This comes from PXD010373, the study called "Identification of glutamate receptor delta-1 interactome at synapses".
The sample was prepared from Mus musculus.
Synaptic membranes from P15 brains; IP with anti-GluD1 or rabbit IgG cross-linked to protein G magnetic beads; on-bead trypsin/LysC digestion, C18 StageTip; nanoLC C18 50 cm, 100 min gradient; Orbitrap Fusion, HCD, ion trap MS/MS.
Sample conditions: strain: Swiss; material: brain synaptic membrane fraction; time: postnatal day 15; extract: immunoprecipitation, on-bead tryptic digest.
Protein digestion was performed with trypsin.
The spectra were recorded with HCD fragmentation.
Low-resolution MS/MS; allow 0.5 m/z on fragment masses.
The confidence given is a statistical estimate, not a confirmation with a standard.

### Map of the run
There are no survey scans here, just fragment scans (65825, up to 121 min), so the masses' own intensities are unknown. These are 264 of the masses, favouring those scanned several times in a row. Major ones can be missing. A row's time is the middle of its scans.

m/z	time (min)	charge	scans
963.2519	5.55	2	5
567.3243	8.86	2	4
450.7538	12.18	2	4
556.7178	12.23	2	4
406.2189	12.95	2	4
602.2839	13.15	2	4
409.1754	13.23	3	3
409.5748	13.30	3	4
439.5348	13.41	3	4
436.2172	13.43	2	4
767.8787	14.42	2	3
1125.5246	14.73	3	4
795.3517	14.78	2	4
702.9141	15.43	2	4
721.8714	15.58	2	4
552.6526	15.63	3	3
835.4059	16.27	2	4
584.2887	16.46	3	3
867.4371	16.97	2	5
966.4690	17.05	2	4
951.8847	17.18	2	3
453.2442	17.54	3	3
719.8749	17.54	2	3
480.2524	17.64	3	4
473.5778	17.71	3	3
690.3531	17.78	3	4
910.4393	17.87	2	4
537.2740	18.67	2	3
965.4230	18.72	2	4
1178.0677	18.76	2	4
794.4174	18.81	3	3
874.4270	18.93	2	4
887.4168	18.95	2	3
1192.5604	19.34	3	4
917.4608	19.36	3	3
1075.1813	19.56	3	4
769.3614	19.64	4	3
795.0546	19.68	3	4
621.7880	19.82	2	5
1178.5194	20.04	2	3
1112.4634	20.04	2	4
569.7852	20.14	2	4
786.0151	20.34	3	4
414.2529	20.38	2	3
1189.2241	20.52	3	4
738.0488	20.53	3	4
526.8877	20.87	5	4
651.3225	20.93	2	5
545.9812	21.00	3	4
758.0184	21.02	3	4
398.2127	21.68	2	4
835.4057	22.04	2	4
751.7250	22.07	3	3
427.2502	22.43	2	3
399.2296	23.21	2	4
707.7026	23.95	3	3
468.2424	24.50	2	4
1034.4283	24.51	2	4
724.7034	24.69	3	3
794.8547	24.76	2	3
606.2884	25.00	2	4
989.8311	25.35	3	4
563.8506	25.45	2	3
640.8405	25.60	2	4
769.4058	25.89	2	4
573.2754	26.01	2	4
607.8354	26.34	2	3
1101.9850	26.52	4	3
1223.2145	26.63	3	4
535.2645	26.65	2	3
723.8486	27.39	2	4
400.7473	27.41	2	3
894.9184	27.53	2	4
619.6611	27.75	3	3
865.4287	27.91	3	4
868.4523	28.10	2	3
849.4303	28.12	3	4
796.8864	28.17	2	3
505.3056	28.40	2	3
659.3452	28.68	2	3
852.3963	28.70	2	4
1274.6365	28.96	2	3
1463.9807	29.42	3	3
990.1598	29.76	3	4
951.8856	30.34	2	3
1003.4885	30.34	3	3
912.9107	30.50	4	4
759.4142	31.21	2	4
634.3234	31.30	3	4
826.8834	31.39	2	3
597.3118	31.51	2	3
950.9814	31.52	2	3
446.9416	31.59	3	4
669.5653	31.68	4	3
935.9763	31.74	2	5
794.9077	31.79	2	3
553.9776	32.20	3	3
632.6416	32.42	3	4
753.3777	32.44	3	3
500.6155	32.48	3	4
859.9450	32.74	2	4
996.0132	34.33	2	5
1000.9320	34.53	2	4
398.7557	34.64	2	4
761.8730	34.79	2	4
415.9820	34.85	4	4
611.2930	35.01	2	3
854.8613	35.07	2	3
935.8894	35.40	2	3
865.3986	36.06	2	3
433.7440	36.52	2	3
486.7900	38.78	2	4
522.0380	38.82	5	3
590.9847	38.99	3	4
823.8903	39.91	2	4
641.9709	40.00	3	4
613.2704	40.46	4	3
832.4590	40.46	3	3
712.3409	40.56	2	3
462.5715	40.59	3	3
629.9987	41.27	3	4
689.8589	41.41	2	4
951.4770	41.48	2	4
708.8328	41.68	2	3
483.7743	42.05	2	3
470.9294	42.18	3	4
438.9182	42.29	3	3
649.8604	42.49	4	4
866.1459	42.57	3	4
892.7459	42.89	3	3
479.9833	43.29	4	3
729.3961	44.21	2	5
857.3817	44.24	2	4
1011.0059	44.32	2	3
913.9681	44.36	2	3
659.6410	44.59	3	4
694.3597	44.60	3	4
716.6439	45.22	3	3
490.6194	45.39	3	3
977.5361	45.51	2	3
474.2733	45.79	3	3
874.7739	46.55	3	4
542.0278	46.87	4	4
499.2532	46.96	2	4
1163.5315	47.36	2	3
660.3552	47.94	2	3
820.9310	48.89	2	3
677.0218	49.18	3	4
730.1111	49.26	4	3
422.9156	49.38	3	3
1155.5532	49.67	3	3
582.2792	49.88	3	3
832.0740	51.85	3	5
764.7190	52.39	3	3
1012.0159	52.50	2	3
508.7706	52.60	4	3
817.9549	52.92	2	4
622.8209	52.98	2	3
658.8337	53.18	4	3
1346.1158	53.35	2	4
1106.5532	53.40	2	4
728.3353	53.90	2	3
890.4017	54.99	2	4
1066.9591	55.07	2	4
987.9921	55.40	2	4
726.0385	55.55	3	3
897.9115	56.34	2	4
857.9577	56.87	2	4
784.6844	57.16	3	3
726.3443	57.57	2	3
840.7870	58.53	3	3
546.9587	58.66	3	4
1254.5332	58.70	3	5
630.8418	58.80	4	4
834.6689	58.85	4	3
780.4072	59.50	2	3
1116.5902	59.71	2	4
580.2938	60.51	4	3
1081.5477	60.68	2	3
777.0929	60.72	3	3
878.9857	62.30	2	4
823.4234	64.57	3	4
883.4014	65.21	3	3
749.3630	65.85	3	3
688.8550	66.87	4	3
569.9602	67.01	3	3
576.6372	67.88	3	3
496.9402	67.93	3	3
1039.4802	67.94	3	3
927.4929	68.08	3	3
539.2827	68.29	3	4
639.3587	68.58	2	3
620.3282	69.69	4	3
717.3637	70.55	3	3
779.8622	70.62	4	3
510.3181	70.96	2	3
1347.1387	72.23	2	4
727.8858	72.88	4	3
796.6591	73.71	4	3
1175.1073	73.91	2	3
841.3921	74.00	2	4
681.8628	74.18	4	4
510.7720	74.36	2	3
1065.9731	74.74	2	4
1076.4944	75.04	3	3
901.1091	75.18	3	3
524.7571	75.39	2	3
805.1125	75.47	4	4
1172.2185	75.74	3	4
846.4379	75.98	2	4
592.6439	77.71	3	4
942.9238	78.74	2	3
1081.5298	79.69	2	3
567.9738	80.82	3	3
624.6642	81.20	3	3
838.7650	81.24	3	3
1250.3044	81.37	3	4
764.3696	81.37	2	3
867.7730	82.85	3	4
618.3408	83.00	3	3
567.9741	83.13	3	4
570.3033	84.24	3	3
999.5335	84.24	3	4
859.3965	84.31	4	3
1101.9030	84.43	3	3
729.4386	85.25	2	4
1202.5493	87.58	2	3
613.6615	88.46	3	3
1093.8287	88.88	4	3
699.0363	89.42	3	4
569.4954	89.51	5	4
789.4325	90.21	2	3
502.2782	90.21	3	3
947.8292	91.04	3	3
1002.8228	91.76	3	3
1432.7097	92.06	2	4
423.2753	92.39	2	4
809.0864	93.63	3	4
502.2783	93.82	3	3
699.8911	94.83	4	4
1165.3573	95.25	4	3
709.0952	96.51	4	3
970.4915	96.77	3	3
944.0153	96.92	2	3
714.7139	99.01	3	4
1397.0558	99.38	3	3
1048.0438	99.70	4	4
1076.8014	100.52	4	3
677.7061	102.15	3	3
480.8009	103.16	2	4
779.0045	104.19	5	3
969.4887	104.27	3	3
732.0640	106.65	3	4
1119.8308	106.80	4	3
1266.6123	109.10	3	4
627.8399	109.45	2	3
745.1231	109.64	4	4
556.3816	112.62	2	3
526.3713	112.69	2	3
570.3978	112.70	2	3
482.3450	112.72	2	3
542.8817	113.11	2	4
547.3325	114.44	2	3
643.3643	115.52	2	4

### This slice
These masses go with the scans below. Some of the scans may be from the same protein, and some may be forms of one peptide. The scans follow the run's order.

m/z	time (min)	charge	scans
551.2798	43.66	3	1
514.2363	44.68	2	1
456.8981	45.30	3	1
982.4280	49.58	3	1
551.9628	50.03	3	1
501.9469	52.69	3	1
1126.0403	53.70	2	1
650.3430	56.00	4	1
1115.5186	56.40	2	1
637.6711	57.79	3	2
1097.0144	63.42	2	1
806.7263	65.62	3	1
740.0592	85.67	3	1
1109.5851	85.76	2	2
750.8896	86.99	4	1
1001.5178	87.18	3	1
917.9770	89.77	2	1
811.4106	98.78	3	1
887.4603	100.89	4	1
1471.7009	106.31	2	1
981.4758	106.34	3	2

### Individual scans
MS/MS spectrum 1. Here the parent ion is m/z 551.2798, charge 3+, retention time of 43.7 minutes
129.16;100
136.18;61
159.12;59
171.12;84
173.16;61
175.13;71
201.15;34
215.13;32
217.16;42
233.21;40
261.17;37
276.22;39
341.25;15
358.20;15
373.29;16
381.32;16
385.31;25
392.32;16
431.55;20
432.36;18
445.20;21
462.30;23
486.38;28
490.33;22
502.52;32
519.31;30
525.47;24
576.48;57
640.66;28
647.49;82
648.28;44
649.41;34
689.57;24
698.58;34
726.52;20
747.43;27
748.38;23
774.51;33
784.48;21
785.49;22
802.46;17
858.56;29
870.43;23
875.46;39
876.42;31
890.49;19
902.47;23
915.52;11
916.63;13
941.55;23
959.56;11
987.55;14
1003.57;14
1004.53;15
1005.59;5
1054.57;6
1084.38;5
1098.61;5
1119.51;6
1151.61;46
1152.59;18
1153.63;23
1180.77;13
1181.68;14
Sequence: GSLDYLKQVENETR (confidence 99%)
Protein: Leucine zipper protein 1 (Luzp1, Q8R4U7)
Peak identities:
175.13	y1
136.18	Imm-Y
648.28	y5
276.22	y2
875.46	y7
502.52	y8++
519.31	y4
640.66	y10++
747.43	y6
373.29	b4
1004.53	b9
987.55	b9-NH3
1003.57	y8
1005.59	b9 iso1
1098.61	y9-H2O

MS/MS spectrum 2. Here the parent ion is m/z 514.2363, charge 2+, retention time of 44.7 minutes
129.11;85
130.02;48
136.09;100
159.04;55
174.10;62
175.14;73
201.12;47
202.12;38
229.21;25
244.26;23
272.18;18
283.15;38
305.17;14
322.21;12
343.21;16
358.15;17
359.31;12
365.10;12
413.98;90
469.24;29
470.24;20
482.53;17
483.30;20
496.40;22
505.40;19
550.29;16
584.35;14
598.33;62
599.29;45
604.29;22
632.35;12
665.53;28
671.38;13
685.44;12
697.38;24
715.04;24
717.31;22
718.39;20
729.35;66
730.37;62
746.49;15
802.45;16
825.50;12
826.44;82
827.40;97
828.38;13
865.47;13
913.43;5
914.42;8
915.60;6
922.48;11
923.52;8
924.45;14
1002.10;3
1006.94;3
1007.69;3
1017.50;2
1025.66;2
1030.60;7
Sequence: NSPMEFFR (confidence 99%)
Protein: Ribosomal protein S6 kinase delta-1 (Rps6kc1, Q8BLK9)
Peak identities:
413.98	y6++
826.44	y6
175.14	y1
729.35	y5
174.10	a2
598.33	y4
469.24	y3
505.40	p-H2O++
305.17	y2-NH3
365.10	y5++
322.21	y2
913.43	y7

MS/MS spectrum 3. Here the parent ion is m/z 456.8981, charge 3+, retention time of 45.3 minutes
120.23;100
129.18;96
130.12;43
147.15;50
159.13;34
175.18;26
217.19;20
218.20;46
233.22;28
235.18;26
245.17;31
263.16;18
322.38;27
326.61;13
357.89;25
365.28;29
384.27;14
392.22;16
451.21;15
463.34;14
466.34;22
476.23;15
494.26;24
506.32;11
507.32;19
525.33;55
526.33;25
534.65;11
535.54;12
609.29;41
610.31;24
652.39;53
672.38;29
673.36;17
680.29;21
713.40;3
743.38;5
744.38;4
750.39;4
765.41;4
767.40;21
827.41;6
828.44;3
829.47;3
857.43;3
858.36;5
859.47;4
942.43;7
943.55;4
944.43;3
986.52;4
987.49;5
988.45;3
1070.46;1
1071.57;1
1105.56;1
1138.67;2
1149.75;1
Sequence: QGLKDFADEFAK (confidence 99%)
Protein: CBY1-interacting BAR domain-containing protein 1 (Cibar1, Q8BP22)
Peak identities:
120.23	Imm-F
129.18	y1-H2O
525.33	b5-NH3
147.15	y1
218.20	y2
609.29	y5
365.28	y3
672.38	b6-NH3
526.33	b5-NH3 iso1
357.89	y9+++
494.26	y4
680.29	y6
673.36	b6-NH3 iso1
451.21	p-H2O+++
476.23	y4-H2O
942.43	y8
827.41	y7
858.36	b8-NH3
987.49	b9-NH3
743.38	b7-NH3
943.55	y8 iso1
986.52	b9-H2O
828.44	y7 iso1
857.43	b8-H2O
988.45	b9-NH3 iso1
1070.46	y9

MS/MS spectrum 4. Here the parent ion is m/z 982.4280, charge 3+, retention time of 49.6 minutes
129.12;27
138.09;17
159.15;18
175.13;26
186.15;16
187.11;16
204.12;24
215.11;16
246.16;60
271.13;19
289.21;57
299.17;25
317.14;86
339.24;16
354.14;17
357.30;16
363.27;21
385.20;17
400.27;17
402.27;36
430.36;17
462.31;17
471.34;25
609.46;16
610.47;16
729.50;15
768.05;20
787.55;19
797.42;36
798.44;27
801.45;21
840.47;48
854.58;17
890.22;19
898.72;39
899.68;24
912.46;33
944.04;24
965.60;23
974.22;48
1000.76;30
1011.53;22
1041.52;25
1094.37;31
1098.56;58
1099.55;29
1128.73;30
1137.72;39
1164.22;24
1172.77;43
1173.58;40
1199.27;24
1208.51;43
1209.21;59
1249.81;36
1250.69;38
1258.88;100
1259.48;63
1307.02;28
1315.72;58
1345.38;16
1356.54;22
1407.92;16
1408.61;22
Sequence: MGGAITAASWNHSSSMEEGEDSTFVTSR (confidence 99%)
Protein: a variant or close relative of Leucine zipper protein 1 (Luzp1, Q8R4U7)
Peak identities:
1258.88	y23++
317.14	b4
246.16	b3
1098.56	y10
1208.51	y22++
1172.77	y21++
402.27	a5
797.42	y7
912.46	y8
1000.76	y18++
1099.55	y10 iso1
175.13	y1
299.17	b4-H2O
1041.52	y9
1199.27	y22-H2O++
1356.54	y12
363.27	y3
159.15	Imm-W
430.36	b5
462.31	y4
1407.92	y27++
609.46	y5

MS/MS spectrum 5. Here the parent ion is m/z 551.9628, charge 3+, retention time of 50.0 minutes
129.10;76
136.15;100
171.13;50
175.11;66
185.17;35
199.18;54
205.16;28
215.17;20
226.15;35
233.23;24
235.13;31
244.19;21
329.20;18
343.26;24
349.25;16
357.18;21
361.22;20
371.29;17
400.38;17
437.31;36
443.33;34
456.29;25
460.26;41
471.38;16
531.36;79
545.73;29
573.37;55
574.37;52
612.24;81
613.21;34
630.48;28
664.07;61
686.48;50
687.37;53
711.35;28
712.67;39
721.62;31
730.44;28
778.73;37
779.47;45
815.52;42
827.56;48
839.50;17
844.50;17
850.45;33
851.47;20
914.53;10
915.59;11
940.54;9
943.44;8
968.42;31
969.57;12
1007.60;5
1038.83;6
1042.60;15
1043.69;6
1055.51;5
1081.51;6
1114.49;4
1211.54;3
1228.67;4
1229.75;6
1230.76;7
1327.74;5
Sequence: RNPEDVQEIIVWR (confidence 99%)
Protein: Ribosomal protein S6 kinase delta-1 (Rps6kc1, Q8BLK9)
Peak identities:
136.15	b2++
612.24	b5
129.10	a1
175.11	y1
573.37	y4
686.48	y5
815.52	y6
460.26	y3
613.21	b5 iso1
968.42	b8
711.35	b6
343.26	y2-H2O
361.22	y2
839.50	b7
1042.60	y8
969.57	b8 iso1
943.44	y7
1081.51	b9
1043.69	y8 iso1

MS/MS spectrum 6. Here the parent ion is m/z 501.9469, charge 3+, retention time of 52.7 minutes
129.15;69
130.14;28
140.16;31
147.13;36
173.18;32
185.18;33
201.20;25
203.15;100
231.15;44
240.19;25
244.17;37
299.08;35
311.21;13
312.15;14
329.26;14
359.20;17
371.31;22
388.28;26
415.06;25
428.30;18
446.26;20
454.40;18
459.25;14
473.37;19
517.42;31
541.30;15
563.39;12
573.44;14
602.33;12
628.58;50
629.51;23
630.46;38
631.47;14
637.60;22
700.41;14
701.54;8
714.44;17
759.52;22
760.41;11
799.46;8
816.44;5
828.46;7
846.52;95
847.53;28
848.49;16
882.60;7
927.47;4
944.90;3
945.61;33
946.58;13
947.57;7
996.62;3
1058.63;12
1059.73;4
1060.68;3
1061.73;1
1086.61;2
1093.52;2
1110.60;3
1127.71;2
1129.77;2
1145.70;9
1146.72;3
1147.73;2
Sequence: TEQSLVSELEKLK (confidence 99%)
Protein: Leucine zipper protein 1 (Luzp1, Q8R4U7)
Peak identities:
203.15	a2
846.52	y7
129.15	y1-H2O
628.58	y11-H2O++
231.15	b2
630.46	y5
147.13	y1
945.61	y8
517.42	y4
847.53	y7 iso1
388.28	y3
371.31	y3-NH3 or y6-H2O++
637.60	y11++
759.52	y6
446.26	b4
473.37	y8++
428.30	b4-H2O
359.20	b3
541.30	b5-H2O
573.44	y10++
631.47	y5 iso1
946.58	y8 iso1
1058.63	y9
760.41	y6 iso1
1145.70	y10
828.46	y7-H2O
1059.73	y9 iso1
1146.72	y10 iso1
1127.71	y10-H2O

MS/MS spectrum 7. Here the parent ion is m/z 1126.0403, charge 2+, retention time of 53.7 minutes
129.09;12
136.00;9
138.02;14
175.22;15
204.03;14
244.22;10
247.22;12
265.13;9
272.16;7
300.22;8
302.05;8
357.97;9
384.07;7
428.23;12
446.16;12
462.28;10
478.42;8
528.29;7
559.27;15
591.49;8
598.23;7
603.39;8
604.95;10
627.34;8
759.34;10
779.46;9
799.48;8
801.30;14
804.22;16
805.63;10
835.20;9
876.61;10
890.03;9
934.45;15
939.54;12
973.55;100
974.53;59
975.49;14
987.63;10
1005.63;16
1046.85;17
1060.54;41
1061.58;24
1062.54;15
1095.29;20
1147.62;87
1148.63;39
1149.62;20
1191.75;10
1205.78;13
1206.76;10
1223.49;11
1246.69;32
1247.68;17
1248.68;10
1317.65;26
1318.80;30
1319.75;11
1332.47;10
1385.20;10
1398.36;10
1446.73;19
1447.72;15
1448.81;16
Sequence: VFSGGEDLEAVSSPPTSESLSR (confidence 99%)
Protein: Ribosomal protein S6 kinase delta-1 (Rps6kc1, Q8BLK9)
Peak identities:
973.55	y9
1147.62	y11
974.53	y9 iso1
1060.54	y10
1148.63	y11 iso1
1246.69	y12
1317.65	y13
1061.58	y10 iso1
1446.73	y14
1247.68	y12 iso1
1005.63	b10
1447.72	y14 iso1
175.22	y1
559.27	b6-H2O
934.45	b9
247.22	b2
987.63	b10-H2O
876.61	y8
462.28	y4
244.22	y2-H2O
779.46	y7
591.49	y5

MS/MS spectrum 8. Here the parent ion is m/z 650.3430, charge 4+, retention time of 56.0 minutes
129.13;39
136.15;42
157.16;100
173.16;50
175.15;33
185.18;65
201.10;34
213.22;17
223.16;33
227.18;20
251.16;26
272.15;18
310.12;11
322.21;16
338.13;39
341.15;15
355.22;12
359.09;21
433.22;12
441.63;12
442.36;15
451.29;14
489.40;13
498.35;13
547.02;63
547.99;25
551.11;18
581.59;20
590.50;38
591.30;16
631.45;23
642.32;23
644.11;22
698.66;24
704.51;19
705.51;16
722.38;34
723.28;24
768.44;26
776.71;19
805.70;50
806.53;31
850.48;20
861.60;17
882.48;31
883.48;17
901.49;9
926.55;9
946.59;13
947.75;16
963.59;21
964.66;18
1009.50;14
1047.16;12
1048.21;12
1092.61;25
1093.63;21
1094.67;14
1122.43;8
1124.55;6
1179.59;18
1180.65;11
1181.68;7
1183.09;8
Sequence: ALSYASLDKEDLLSPINHNTLQR (confidence 99%)
Protein: Rapamycin-insensitive companion of mTOR (Rictor, Q6QI06)
Peak identities:
157.16	a2 or y1-H2O
185.18	b2
547.02	y9++
805.70	y21+++
136.15	Imm-Y
590.50	y10++
722.38	y19+++
175.15	y1
882.48	y7
768.44	y6
1092.61	y9
698.66	y18+++
631.45	y5
1093.63	y9 iso1
776.71	y20+++
1179.59	y10
272.15	b3
883.48	y7 iso1
498.35	y8++
1047.16	y18++
1180.65	y10 iso1

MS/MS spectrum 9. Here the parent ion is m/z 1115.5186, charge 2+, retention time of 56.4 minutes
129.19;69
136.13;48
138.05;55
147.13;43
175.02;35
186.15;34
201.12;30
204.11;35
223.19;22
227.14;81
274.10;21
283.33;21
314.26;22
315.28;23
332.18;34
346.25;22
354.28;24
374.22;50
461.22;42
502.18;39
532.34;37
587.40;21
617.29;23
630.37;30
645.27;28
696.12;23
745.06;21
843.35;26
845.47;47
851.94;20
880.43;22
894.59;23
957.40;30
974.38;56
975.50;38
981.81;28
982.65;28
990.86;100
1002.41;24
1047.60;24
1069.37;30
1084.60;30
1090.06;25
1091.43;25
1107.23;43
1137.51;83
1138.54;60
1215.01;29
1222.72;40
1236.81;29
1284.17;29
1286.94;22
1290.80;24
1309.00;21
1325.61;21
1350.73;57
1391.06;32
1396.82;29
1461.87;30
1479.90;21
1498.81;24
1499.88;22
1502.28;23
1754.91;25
Sequence: YSPEFQQNVYEAELAENAK (confidence 99%)
Protein: Protocadherin Fat 2 (Fat2, Q5F226)
Peak identities:
990.86	y17++
1137.51	y10
129.19	y1-H2O
1138.54	y10 iso1
1350.73	y12
974.38	y9
845.47	y8
147.13	y1
461.22	y4
975.50	y9 iso1
532.34	y5
332.18	y3
201.12	y2-NH3
957.40	y9-NH3
1236.81	y11
645.27	y6
314.26	y3-H2O
223.19	a2
880.43	b7

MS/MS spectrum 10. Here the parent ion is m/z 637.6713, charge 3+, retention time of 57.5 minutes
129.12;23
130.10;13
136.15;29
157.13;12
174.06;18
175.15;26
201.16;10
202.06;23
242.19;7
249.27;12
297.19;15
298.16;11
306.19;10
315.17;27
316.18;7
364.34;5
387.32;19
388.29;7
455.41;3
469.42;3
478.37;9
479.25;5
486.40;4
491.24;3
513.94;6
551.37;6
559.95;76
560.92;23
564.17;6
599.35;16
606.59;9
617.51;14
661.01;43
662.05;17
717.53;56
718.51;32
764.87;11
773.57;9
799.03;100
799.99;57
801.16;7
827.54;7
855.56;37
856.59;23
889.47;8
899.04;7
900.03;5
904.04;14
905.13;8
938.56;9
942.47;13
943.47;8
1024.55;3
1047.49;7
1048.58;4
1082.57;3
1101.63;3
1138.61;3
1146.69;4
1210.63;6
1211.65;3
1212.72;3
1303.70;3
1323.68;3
Sequence: NSLYLSDYPSRLDIVR (confidence 99%)
Protein: CBY1-interacting BAR domain-containing protein 1 (Cibar1, Q8BP22)
Peak identities:
799.03	y13++
559.95	y9++
717.53	y12++
661.01	y11++
855.56	y14++
136.15	Imm-Y
315.17	b3
175.15	y1
202.06	b2
387.32	y3
174.06	a2
297.19	b3-H2O
617.51	y10++
157.13	y1-H2O
938.56	y8-NH3 or b8-H2O
478.37	y8++ or b4
899.04	y15++
388.29	y3 iso1
469.42	y8-H2O++
1303.70	y11-NH3
1101.63	y9-NH3

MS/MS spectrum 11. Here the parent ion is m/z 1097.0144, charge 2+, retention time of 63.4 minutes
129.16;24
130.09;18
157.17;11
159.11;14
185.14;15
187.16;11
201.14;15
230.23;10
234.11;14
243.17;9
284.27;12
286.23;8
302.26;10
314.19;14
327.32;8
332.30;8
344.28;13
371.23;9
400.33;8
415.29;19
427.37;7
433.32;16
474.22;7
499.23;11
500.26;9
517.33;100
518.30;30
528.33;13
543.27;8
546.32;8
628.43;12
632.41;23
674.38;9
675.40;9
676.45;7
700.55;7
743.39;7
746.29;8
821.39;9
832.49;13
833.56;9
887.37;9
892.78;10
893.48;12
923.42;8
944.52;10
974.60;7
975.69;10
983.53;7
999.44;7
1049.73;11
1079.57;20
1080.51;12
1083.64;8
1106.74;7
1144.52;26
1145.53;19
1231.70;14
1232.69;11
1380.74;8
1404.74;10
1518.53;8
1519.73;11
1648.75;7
Sequence: ALFTLEDGDSPSQSLDPGESK (confidence 99%)
Protein: Ribosomal protein S6 kinase delta-1 (Rps6kc1, Q8BLK9)
Peak identities:
517.33	y5
518.30	y5 iso1
1144.52	y11
129.16	y1-H2O
632.41	y6
415.29	b4-H2O
1145.53	y11 iso1
433.32	b4
185.14	b2
314.19	b3-H2O
1231.70	y12
234.11	y2
832.49	y8
528.33	b5-H2O
1232.69	y12 iso1
157.17	a2
499.23	y5-H2O
1049.73	b10
944.52	b9-H2O
675.40	b6
833.56	y8 iso1
332.30	b3
546.32	b5
1518.53	y15
1648.75	a16

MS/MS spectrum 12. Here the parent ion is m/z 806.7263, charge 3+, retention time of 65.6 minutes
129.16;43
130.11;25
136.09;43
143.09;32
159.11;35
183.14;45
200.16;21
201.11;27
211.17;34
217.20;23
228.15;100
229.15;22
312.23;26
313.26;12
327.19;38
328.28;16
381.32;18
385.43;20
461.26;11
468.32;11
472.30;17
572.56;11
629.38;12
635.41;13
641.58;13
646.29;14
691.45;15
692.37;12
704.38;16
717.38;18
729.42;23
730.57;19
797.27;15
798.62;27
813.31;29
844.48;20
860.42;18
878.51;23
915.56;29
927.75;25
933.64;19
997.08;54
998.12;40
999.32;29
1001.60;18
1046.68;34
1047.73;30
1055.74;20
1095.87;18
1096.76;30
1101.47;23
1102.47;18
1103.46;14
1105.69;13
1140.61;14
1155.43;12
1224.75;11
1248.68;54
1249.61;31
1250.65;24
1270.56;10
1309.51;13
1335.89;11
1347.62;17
Sequence: LNVVYTEDHVFSSEYYSPLR (confidence 99%)
Protein: Ras GTPase-activating protein 3 (Rasa3, Q60790)
Peak identities:
228.15	b2
997.08	y16++
1248.68	y10
136.09	Imm-Y
327.19	b3
1046.68	y17++
211.17	b2-NH3
1249.61	y10 iso1
915.56	y15++
798.62	y6
927.75	y7
1101.47	y9
200.16	a2
385.43	y3
1102.47	y9 iso1
472.30	y4
1347.62	y11
635.41	y5

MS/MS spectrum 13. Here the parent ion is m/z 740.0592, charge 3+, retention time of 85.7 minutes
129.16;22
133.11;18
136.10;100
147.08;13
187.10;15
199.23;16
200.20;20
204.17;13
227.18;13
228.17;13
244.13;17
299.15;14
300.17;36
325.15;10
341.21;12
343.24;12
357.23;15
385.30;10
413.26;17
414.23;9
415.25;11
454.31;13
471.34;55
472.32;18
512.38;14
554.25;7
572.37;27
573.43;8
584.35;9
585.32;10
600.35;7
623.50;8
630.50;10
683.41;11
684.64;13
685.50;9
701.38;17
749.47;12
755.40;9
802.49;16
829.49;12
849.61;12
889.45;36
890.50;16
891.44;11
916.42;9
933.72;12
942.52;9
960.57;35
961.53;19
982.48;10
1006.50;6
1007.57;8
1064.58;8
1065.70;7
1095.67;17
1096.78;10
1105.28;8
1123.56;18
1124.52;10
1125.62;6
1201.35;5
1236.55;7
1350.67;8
Sequence: ADLLVNEINLYASTETPNLK (confidence 99%)
Protein: CBY1-interacting BAR domain-containing protein 1 (Cibar1, Q8BP22)
Peak identities:
136.10	Imm-Y
471.34	y4
889.45	y8
300.17	b3
960.57	y9
572.37	y5
129.16	y1-H2O
961.53	y9 iso1
472.32	y4 iso1
1123.56	y10
701.38	y6
413.26	b4
1095.67	b10
802.49	y7
890.50	y8 iso1
187.10	b2
357.23	y3-NH3
512.38	b5
147.08	y1
454.31	y4-NH3
683.41	y6-H2O
982.48	b9
385.30	a4
1096.78	b10 iso1
1124.52	y10 iso1
942.52	y9-H2O
755.40	b7
1350.67	y12
1007.57	y18-H2O++
573.43	y5 iso1
1236.55	y11

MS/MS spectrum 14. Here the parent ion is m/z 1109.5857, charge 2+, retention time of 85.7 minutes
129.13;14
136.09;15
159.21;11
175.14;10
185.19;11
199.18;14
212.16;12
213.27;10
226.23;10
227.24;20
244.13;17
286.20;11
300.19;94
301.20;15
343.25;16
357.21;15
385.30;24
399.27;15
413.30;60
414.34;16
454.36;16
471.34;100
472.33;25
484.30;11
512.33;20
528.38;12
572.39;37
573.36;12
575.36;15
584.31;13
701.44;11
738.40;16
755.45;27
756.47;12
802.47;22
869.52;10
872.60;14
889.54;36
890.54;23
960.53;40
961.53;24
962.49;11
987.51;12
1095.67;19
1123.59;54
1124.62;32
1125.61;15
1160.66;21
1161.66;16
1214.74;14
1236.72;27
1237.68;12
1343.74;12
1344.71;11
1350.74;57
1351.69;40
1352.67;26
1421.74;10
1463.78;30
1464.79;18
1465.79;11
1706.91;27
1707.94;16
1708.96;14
Same neutral mass as scan 13, at another charge and at about the same time. The peaks in common include scan 13's y5, y6, y7, y8, y9, y10, y11 and y12.
Sequence: ADLLVNEINLYASTETPNLK (confidence 99%)
Protein: CBY1-interacting BAR domain-containing protein 1 (Cibar1, Q8BP22)
Peak identities:
471.34	y4
300.19	b3
413.30	b4
1350.74	y12
1123.59	y10
960.53	y9
1351.69	y12 iso1
572.39	y5
889.54	y8
1124.62	y10 iso1
1463.78	y13
1236.72	y11
1706.91	y15
755.45	b7
472.33	y4 iso1
961.53	y9 iso1
385.30	a4
890.54	y8 iso1
802.47	y7
512.33	b5
1095.67	b10
1464.79	y13 iso1
454.36	y4-NH3
1707.94	y15 iso1
414.34	b4 iso1
738.40	b7-NH3
136.09	Imm-Y
357.21	y3-NH3
129.13	y1-H2O
573.36	y5 iso1
1237.68	y11 iso1
756.47	b7 iso1
484.30	a5
159.21	a2
701.44	y6

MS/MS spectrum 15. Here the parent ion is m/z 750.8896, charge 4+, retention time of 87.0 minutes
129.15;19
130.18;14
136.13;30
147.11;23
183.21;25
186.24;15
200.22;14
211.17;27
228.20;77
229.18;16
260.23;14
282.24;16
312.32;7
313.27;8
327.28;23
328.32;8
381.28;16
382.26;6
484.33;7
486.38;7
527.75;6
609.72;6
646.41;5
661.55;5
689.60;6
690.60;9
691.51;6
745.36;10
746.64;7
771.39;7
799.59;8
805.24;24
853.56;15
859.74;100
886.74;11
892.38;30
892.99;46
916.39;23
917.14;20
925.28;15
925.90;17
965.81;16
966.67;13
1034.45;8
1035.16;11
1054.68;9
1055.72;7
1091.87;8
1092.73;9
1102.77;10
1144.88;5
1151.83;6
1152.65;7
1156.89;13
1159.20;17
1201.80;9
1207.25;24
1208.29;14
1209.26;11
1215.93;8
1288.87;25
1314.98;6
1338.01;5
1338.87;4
Compared with scan 12, the neutral mass is about 582.37 Da heavier. Recurring here: scan 12's b2 and b3. Moved by the same mass, divided by the ion's charge: scan 12's y4 to 1054.68 (y9 here), y17++ to 1338.01 (y22++ here).
Sequence: LNVVYTEDHVFSSEYYSPLRDLLLK (confidence 99%)
Protein: Ras GTPase-activating protein 3 (Rasa3, Q60790)
Peak identities:
228.20	b2
136.13	Imm-Y
892.38	b15++ or y22+++
211.17	b2-NH3
327.28	b3
147.11	y1
916.39	b8-H2O or y15++
129.15	y1-H2O
965.81	y16++
925.28	y23+++
260.23	y2
200.22	a2
1054.68	y9
690.60	b6
1091.87	y18++
1034.45	y17++
484.33	y8++
486.38	y4
1152.65	b10-H2O
771.39	y19+++
1055.72	y9 iso1
609.72	y10++
1314.98	b22++
1338.01	y22++

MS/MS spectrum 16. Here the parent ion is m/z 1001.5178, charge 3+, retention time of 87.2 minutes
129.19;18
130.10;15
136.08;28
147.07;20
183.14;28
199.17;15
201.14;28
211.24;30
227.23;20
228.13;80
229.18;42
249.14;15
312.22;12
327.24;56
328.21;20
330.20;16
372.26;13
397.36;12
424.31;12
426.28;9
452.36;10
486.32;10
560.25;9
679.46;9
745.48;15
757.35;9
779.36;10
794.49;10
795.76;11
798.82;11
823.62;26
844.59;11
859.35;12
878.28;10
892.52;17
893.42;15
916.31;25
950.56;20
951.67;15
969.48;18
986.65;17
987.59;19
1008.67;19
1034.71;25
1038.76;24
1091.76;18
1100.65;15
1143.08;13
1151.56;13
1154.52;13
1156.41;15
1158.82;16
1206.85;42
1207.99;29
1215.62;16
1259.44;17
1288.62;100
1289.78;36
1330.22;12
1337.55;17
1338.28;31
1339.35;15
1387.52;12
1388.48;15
Sequence: LNVVYTEDHVFSSEYYSPLRDLLLK isolated at M+2 (confidence 99%)
Protein: Ras GTPase-activating protein 3 (Rasa3, Q60790)
Peak identities:
1288.62	y21++
228.13	b2
327.24	b3
1206.85	y20++
136.08	Imm-Y
916.31	y15++ or b8-H2O
147.07	y1
950.56	y8-NH3
1008.67	b17-H2O++
1091.76	y18++
129.19	y1-H2O
1337.55	y22++
892.52	b15++
951.67	y8-NH3 iso1
1156.41	y19++
1387.52	y23++
859.35	y21+++
798.82	y13++ or y20-H2O+++
486.32	y4
426.28	b4
757.35	y6

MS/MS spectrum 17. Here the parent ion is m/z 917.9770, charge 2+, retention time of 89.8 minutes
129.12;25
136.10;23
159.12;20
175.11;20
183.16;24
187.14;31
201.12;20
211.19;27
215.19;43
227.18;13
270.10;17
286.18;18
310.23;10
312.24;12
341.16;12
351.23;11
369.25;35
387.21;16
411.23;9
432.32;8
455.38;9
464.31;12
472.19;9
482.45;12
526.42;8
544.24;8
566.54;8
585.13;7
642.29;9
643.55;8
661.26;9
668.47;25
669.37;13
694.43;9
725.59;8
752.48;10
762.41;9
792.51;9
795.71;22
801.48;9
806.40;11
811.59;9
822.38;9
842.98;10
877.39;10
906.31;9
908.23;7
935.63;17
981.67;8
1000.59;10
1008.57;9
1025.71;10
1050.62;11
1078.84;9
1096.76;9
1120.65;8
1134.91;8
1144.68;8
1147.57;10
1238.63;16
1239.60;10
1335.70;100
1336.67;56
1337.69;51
Sequence: TLATLPGMDLQYVAWR (confidence 99%)
Protein: Protein O-linked-mannose beta-1,4-N-acetylglucosaminyltransferase 2 (Pomgnt2, Q8BW41)
Peak identities:
1335.70	y11
1336.67	y11 iso1
215.19	b2
369.25	b4-H2O
187.14	a2
668.47	y11++
136.10	Imm-Y
175.11	y1
159.12	Imm-W
286.18	b3
935.63	y7
387.21	b4
1238.63	y10
1050.62	y8
1239.60	y10 iso1
694.43	y5
822.38	y6
432.32	y3

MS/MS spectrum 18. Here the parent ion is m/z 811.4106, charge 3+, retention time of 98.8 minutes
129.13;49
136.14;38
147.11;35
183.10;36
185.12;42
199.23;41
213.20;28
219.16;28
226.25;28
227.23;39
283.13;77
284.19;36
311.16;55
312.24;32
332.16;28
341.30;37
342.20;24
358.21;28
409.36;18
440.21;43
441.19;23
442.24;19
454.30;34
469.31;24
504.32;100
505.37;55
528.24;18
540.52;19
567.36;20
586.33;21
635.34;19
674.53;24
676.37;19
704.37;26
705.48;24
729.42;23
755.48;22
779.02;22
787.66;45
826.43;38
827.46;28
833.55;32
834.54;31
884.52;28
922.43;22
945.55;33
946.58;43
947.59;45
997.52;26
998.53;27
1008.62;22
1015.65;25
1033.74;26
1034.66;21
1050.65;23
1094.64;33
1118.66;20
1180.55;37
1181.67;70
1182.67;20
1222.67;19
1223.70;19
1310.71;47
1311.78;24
Sequence: VLQLILDDPDSPQN(deam)GPPYFFR (confidence 70%) / VLQLILDDPDSPQ(deam)NGPPYFFR (confidence 15%) / anything else (confidence 15%)
The doubt is over which residue is modified.
Protein: Protocadherin Fat 2 (Fat2, Q5F226)
Peak identities under the best match:
1310.71	y11
185.12	a2
136.14	Imm-Y
826.43	y6
341.30	b3
454.30	b4
213.20	b2
998.53	y8
704.37	y12-H2O++
469.31	y3
1311.78	y11 iso1
729.42	y5
567.36	b5

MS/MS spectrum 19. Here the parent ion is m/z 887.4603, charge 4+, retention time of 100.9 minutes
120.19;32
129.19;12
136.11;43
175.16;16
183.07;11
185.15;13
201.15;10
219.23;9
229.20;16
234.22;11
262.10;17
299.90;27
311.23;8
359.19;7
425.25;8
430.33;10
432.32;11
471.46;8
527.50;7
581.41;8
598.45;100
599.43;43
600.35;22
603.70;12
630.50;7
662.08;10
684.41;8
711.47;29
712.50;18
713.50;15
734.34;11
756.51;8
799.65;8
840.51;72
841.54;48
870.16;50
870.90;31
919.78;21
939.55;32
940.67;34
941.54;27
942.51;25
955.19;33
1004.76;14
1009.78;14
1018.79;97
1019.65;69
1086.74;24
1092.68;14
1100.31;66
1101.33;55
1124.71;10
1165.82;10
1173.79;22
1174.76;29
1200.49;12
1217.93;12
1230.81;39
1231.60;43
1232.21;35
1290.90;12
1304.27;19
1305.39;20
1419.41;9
Sequence: RFQPALLDLSTVEDHNAQYFNFVELPAAALR isolated at M+1 (confidence 90%) / RFQPALLDLSTVEDHN(deam)AQYFNFVELPAAALR (confidence 10%)
The extra dalton could be deamidation or an isotope peak.
Protein: Protein O-linked-mannose beta-1,4-N-acetylglucosaminyltransferase 2 (Pomgnt2, Q8BW41)
Peak identities under the best match:
598.45	y6
1018.79	b18++
840.51	y8
1100.31	b19++
870.16	b22+++
841.54	y8 iso1
136.11	Imm-Y
599.43	y6 iso1
1230.81	b21++
120.19	Imm-F
939.55	y9
711.47	y7
299.90	y6++
1086.74	y10
1173.79	b20++
1304.27	b22++
175.16	y1
129.19	a1
432.32	b3
430.33	y4
471.46	b8++
581.41	y6-NH3
359.19	y3

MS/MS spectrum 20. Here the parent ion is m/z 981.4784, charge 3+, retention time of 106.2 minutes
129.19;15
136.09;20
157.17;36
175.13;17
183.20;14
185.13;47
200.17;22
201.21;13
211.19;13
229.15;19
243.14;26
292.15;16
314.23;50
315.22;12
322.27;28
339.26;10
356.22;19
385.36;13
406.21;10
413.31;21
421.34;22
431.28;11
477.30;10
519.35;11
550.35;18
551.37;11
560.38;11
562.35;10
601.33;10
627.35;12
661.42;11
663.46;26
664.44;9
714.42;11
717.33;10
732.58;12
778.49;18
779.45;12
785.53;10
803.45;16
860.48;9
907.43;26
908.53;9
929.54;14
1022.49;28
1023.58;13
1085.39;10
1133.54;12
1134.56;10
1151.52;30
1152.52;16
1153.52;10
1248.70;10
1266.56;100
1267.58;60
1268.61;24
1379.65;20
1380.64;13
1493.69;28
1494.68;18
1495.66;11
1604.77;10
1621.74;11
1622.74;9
Sequence: ALEVFTAAYQNIQNIDEDEDLEVFR (confidence 99%)
Protein: CBY1-interacting BAR domain-containing protein 1 (Cibar1, Q8BP22)
Peak identities:
1266.56	y10
1267.58	y10 iso1
314.23	b3
185.13	b2
157.17	a2 or y1-H2O
1151.52	y9
1493.69	y12
322.27	y2
1022.49	y8
663.46	y5
907.43	y7
421.34	y3
413.31	b4
1379.65	y11
136.09	Imm-Y
550.35	y4
1494.68	y12 iso1
778.49	y6
175.13	y1
803.45	b8
1152.52	y9 iso1
1023.58	y8 iso1
211.19	y3++
1380.64	y11 iso1
1133.54	y9-H2O
1621.74	y13
560.38	b5
714.42	b7-H2O
661.42	b6
1604.77	y13-NH3
1134.56	y9-H2O iso1
785.53	b8-H2O
664.44	y5 iso1
1622.74	y13 iso1
908.53	y7 iso1

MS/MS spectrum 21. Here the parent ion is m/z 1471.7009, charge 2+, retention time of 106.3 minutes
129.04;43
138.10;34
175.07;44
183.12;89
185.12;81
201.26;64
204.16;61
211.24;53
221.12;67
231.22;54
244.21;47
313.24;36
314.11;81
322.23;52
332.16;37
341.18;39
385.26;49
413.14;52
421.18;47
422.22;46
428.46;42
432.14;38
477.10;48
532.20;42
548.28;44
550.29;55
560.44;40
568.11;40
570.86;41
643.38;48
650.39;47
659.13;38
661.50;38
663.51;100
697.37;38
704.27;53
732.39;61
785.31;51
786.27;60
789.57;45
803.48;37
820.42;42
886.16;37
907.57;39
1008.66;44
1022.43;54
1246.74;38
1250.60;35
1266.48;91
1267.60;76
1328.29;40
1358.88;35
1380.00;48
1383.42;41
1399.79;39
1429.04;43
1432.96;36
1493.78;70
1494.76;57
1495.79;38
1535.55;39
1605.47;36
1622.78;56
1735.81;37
Same neutral mass as scan 20, in a different charge state and at about the same time. Recurring here: scan 20's y2, y3, y4, y5, y7, y8, y10 and y12.
Sequence: ALEVFTAAYQNIQNIDEDEDLEVFR (confidence 99%)
Protein: CBY1-interacting BAR domain-containing protein 1 (Cibar1, Q8BP22)
Peak identities:
663.51	y5
1266.48	y10
314.11	b3
185.12	b2
1267.60	y10 iso1
1493.78	y12
732.39	b7
1494.76	y12 iso1
550.29	y4
1022.43	y8
322.23	y2
413.14	b4
643.38	b6-H2O
421.18	y3
175.07	y1
560.44	b5
907.57	y7
661.50	b6
803.48	b8

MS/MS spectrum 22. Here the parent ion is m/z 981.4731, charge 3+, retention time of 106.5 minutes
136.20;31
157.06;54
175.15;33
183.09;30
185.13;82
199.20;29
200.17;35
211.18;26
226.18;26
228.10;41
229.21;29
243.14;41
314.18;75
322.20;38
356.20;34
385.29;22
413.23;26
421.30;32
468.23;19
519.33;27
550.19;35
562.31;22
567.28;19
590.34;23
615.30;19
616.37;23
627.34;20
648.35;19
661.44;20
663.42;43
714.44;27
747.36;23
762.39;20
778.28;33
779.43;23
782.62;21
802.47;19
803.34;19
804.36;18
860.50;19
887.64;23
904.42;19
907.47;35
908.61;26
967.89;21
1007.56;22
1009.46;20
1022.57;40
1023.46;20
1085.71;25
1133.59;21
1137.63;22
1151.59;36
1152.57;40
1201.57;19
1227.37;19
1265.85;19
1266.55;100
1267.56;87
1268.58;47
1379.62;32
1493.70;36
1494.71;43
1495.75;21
The same neutral mass as scan 21, at another charge and at about the same time. Recurring here: that scan's y2, y3, y4, y5, y7, y8, y10 and y12.
Sequence: ALEVFTAAYQNIQNIDEDEDLEVFR (confidence 99%)
Protein: CBY1-interacting BAR domain-containing protein 1 (Cibar1, Q8BP22)
Peak identities:
1266.55	y10
1267.56	y10 iso1
185.13	b2
314.18	b3
157.06	a2 or y1-H2O
663.42	y5
1022.57	y8
322.20	y2
1493.70	y12
1151.59	y9
907.47	y7
550.19	y4
778.28	y6
175.15	y1
421.30	y3
1379.62	y11
136.20	Imm-Y
714.44	b7-H2O
413.23	b4
908.61	y7 iso1
211.18	y3++
887.64	b16-H2O++
747.36	y12++
385.29	a4
782.62	b14++
661.44	b6 or b12++
1023.46	y8 iso1
1009.46	b18-H2O++
802.47	y13-H2O++
1265.85	y21++

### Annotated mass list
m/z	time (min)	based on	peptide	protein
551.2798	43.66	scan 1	GSLDYLKQVENETR	Luzp1
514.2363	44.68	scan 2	NSPMEFFR	Rps6kc1
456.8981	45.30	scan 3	QGLKDFADEFAK	Cibar1
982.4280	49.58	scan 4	MGGAITAASWNHSSSMEEGEDSTFVTSR	a variant or close relative of Luzp1
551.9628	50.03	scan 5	RNPEDVQEIIVWR	Rps6kc1
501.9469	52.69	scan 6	TEQSLVSELEKLK	Luzp1
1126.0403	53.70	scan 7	VFSGGEDLEAVSSPPTSESLSR	Rps6kc1
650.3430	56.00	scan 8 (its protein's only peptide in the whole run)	ALSYASLDKEDLLSPINHNTLQR	Rictor (rests on one peptide)
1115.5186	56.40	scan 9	YSPEFQQNVYEAELAENAK	Fat2
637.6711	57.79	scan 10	NSLYLSDYPSRLDIVR	Cibar1
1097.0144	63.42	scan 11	ALFTLEDGDSPSQSLDPGESK	Rps6kc1
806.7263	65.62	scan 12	LNVVYTEDHVFSSEYYSPLR	Rasa3
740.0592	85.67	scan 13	ADLLVNEINLYASTETPNLK	Cibar1
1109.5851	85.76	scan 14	ADLLVNEINLYASTETPNLK	Cibar1
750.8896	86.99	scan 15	LNVVYTEDHVFSSEYYSPLRDLLLK	Rasa3
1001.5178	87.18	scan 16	LNVVYTEDHVFSSEYYSPLRDLLLK isolated at M+2	Rasa3
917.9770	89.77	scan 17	TLATLPGMDLQYVAWR	Pomgnt2
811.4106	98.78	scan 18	VLQLILDDPDSPQN(deam)GPPYFFR (site uncertain)	Fat2
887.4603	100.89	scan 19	RFQPALLDLSTVEDHNAQYFNFVELPAAALR isolated at M+1	Pomgnt2
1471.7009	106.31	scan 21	ALEVFTAAYQNIQNIDEDEDLEVFR	Cibar1
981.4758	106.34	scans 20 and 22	ALEVFTAAYQNIQNIDEDEDLEVFR	Cibar1

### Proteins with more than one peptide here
- Scans 1, 4 and 6: 3 peptides of Leucine zipper protein 1 (Luzp1, Q8R4U7) or of its close relatives.
- Scans 2, 5, 7 and 11: 4 peptides of Ribosomal protein S6 kinase delta-1 (Rps6kc1, Q8BLK9). These scans cover residues 40-52, 565-586, 589-596 and 625-645 of its 1056 residues.
- Scans 3, 10, 13, 14, 20, 21 and 22: 4 peptides of CBY1-interacting BAR domain-containing protein 1 (Cibar1, Q8BP22). These scans cover residues 48-79 and 198-238 of its 286 residues.
- Scans 9 and 18: 2 peptides of Protocadherin Fat 2 (Fat2, Q5F226). These scans cover residues 2477-2495 and 3447-3467 of its 4351 residues.
- Scans 12, 15 and 16: 2 peptides of Ras GTPase-activating protein 3 (Rasa3, Q60790). These scans cover residues 285-309 of its 834 residues.
- Scans 17 and 19: 2 peptides of Protein O-linked-mannose beta-1,4-N-acetylglucosaminyltransferase 2 (Pomgnt2, Q8BW41). These scans cover residues 111-141 and 379-394 of its 580 residues.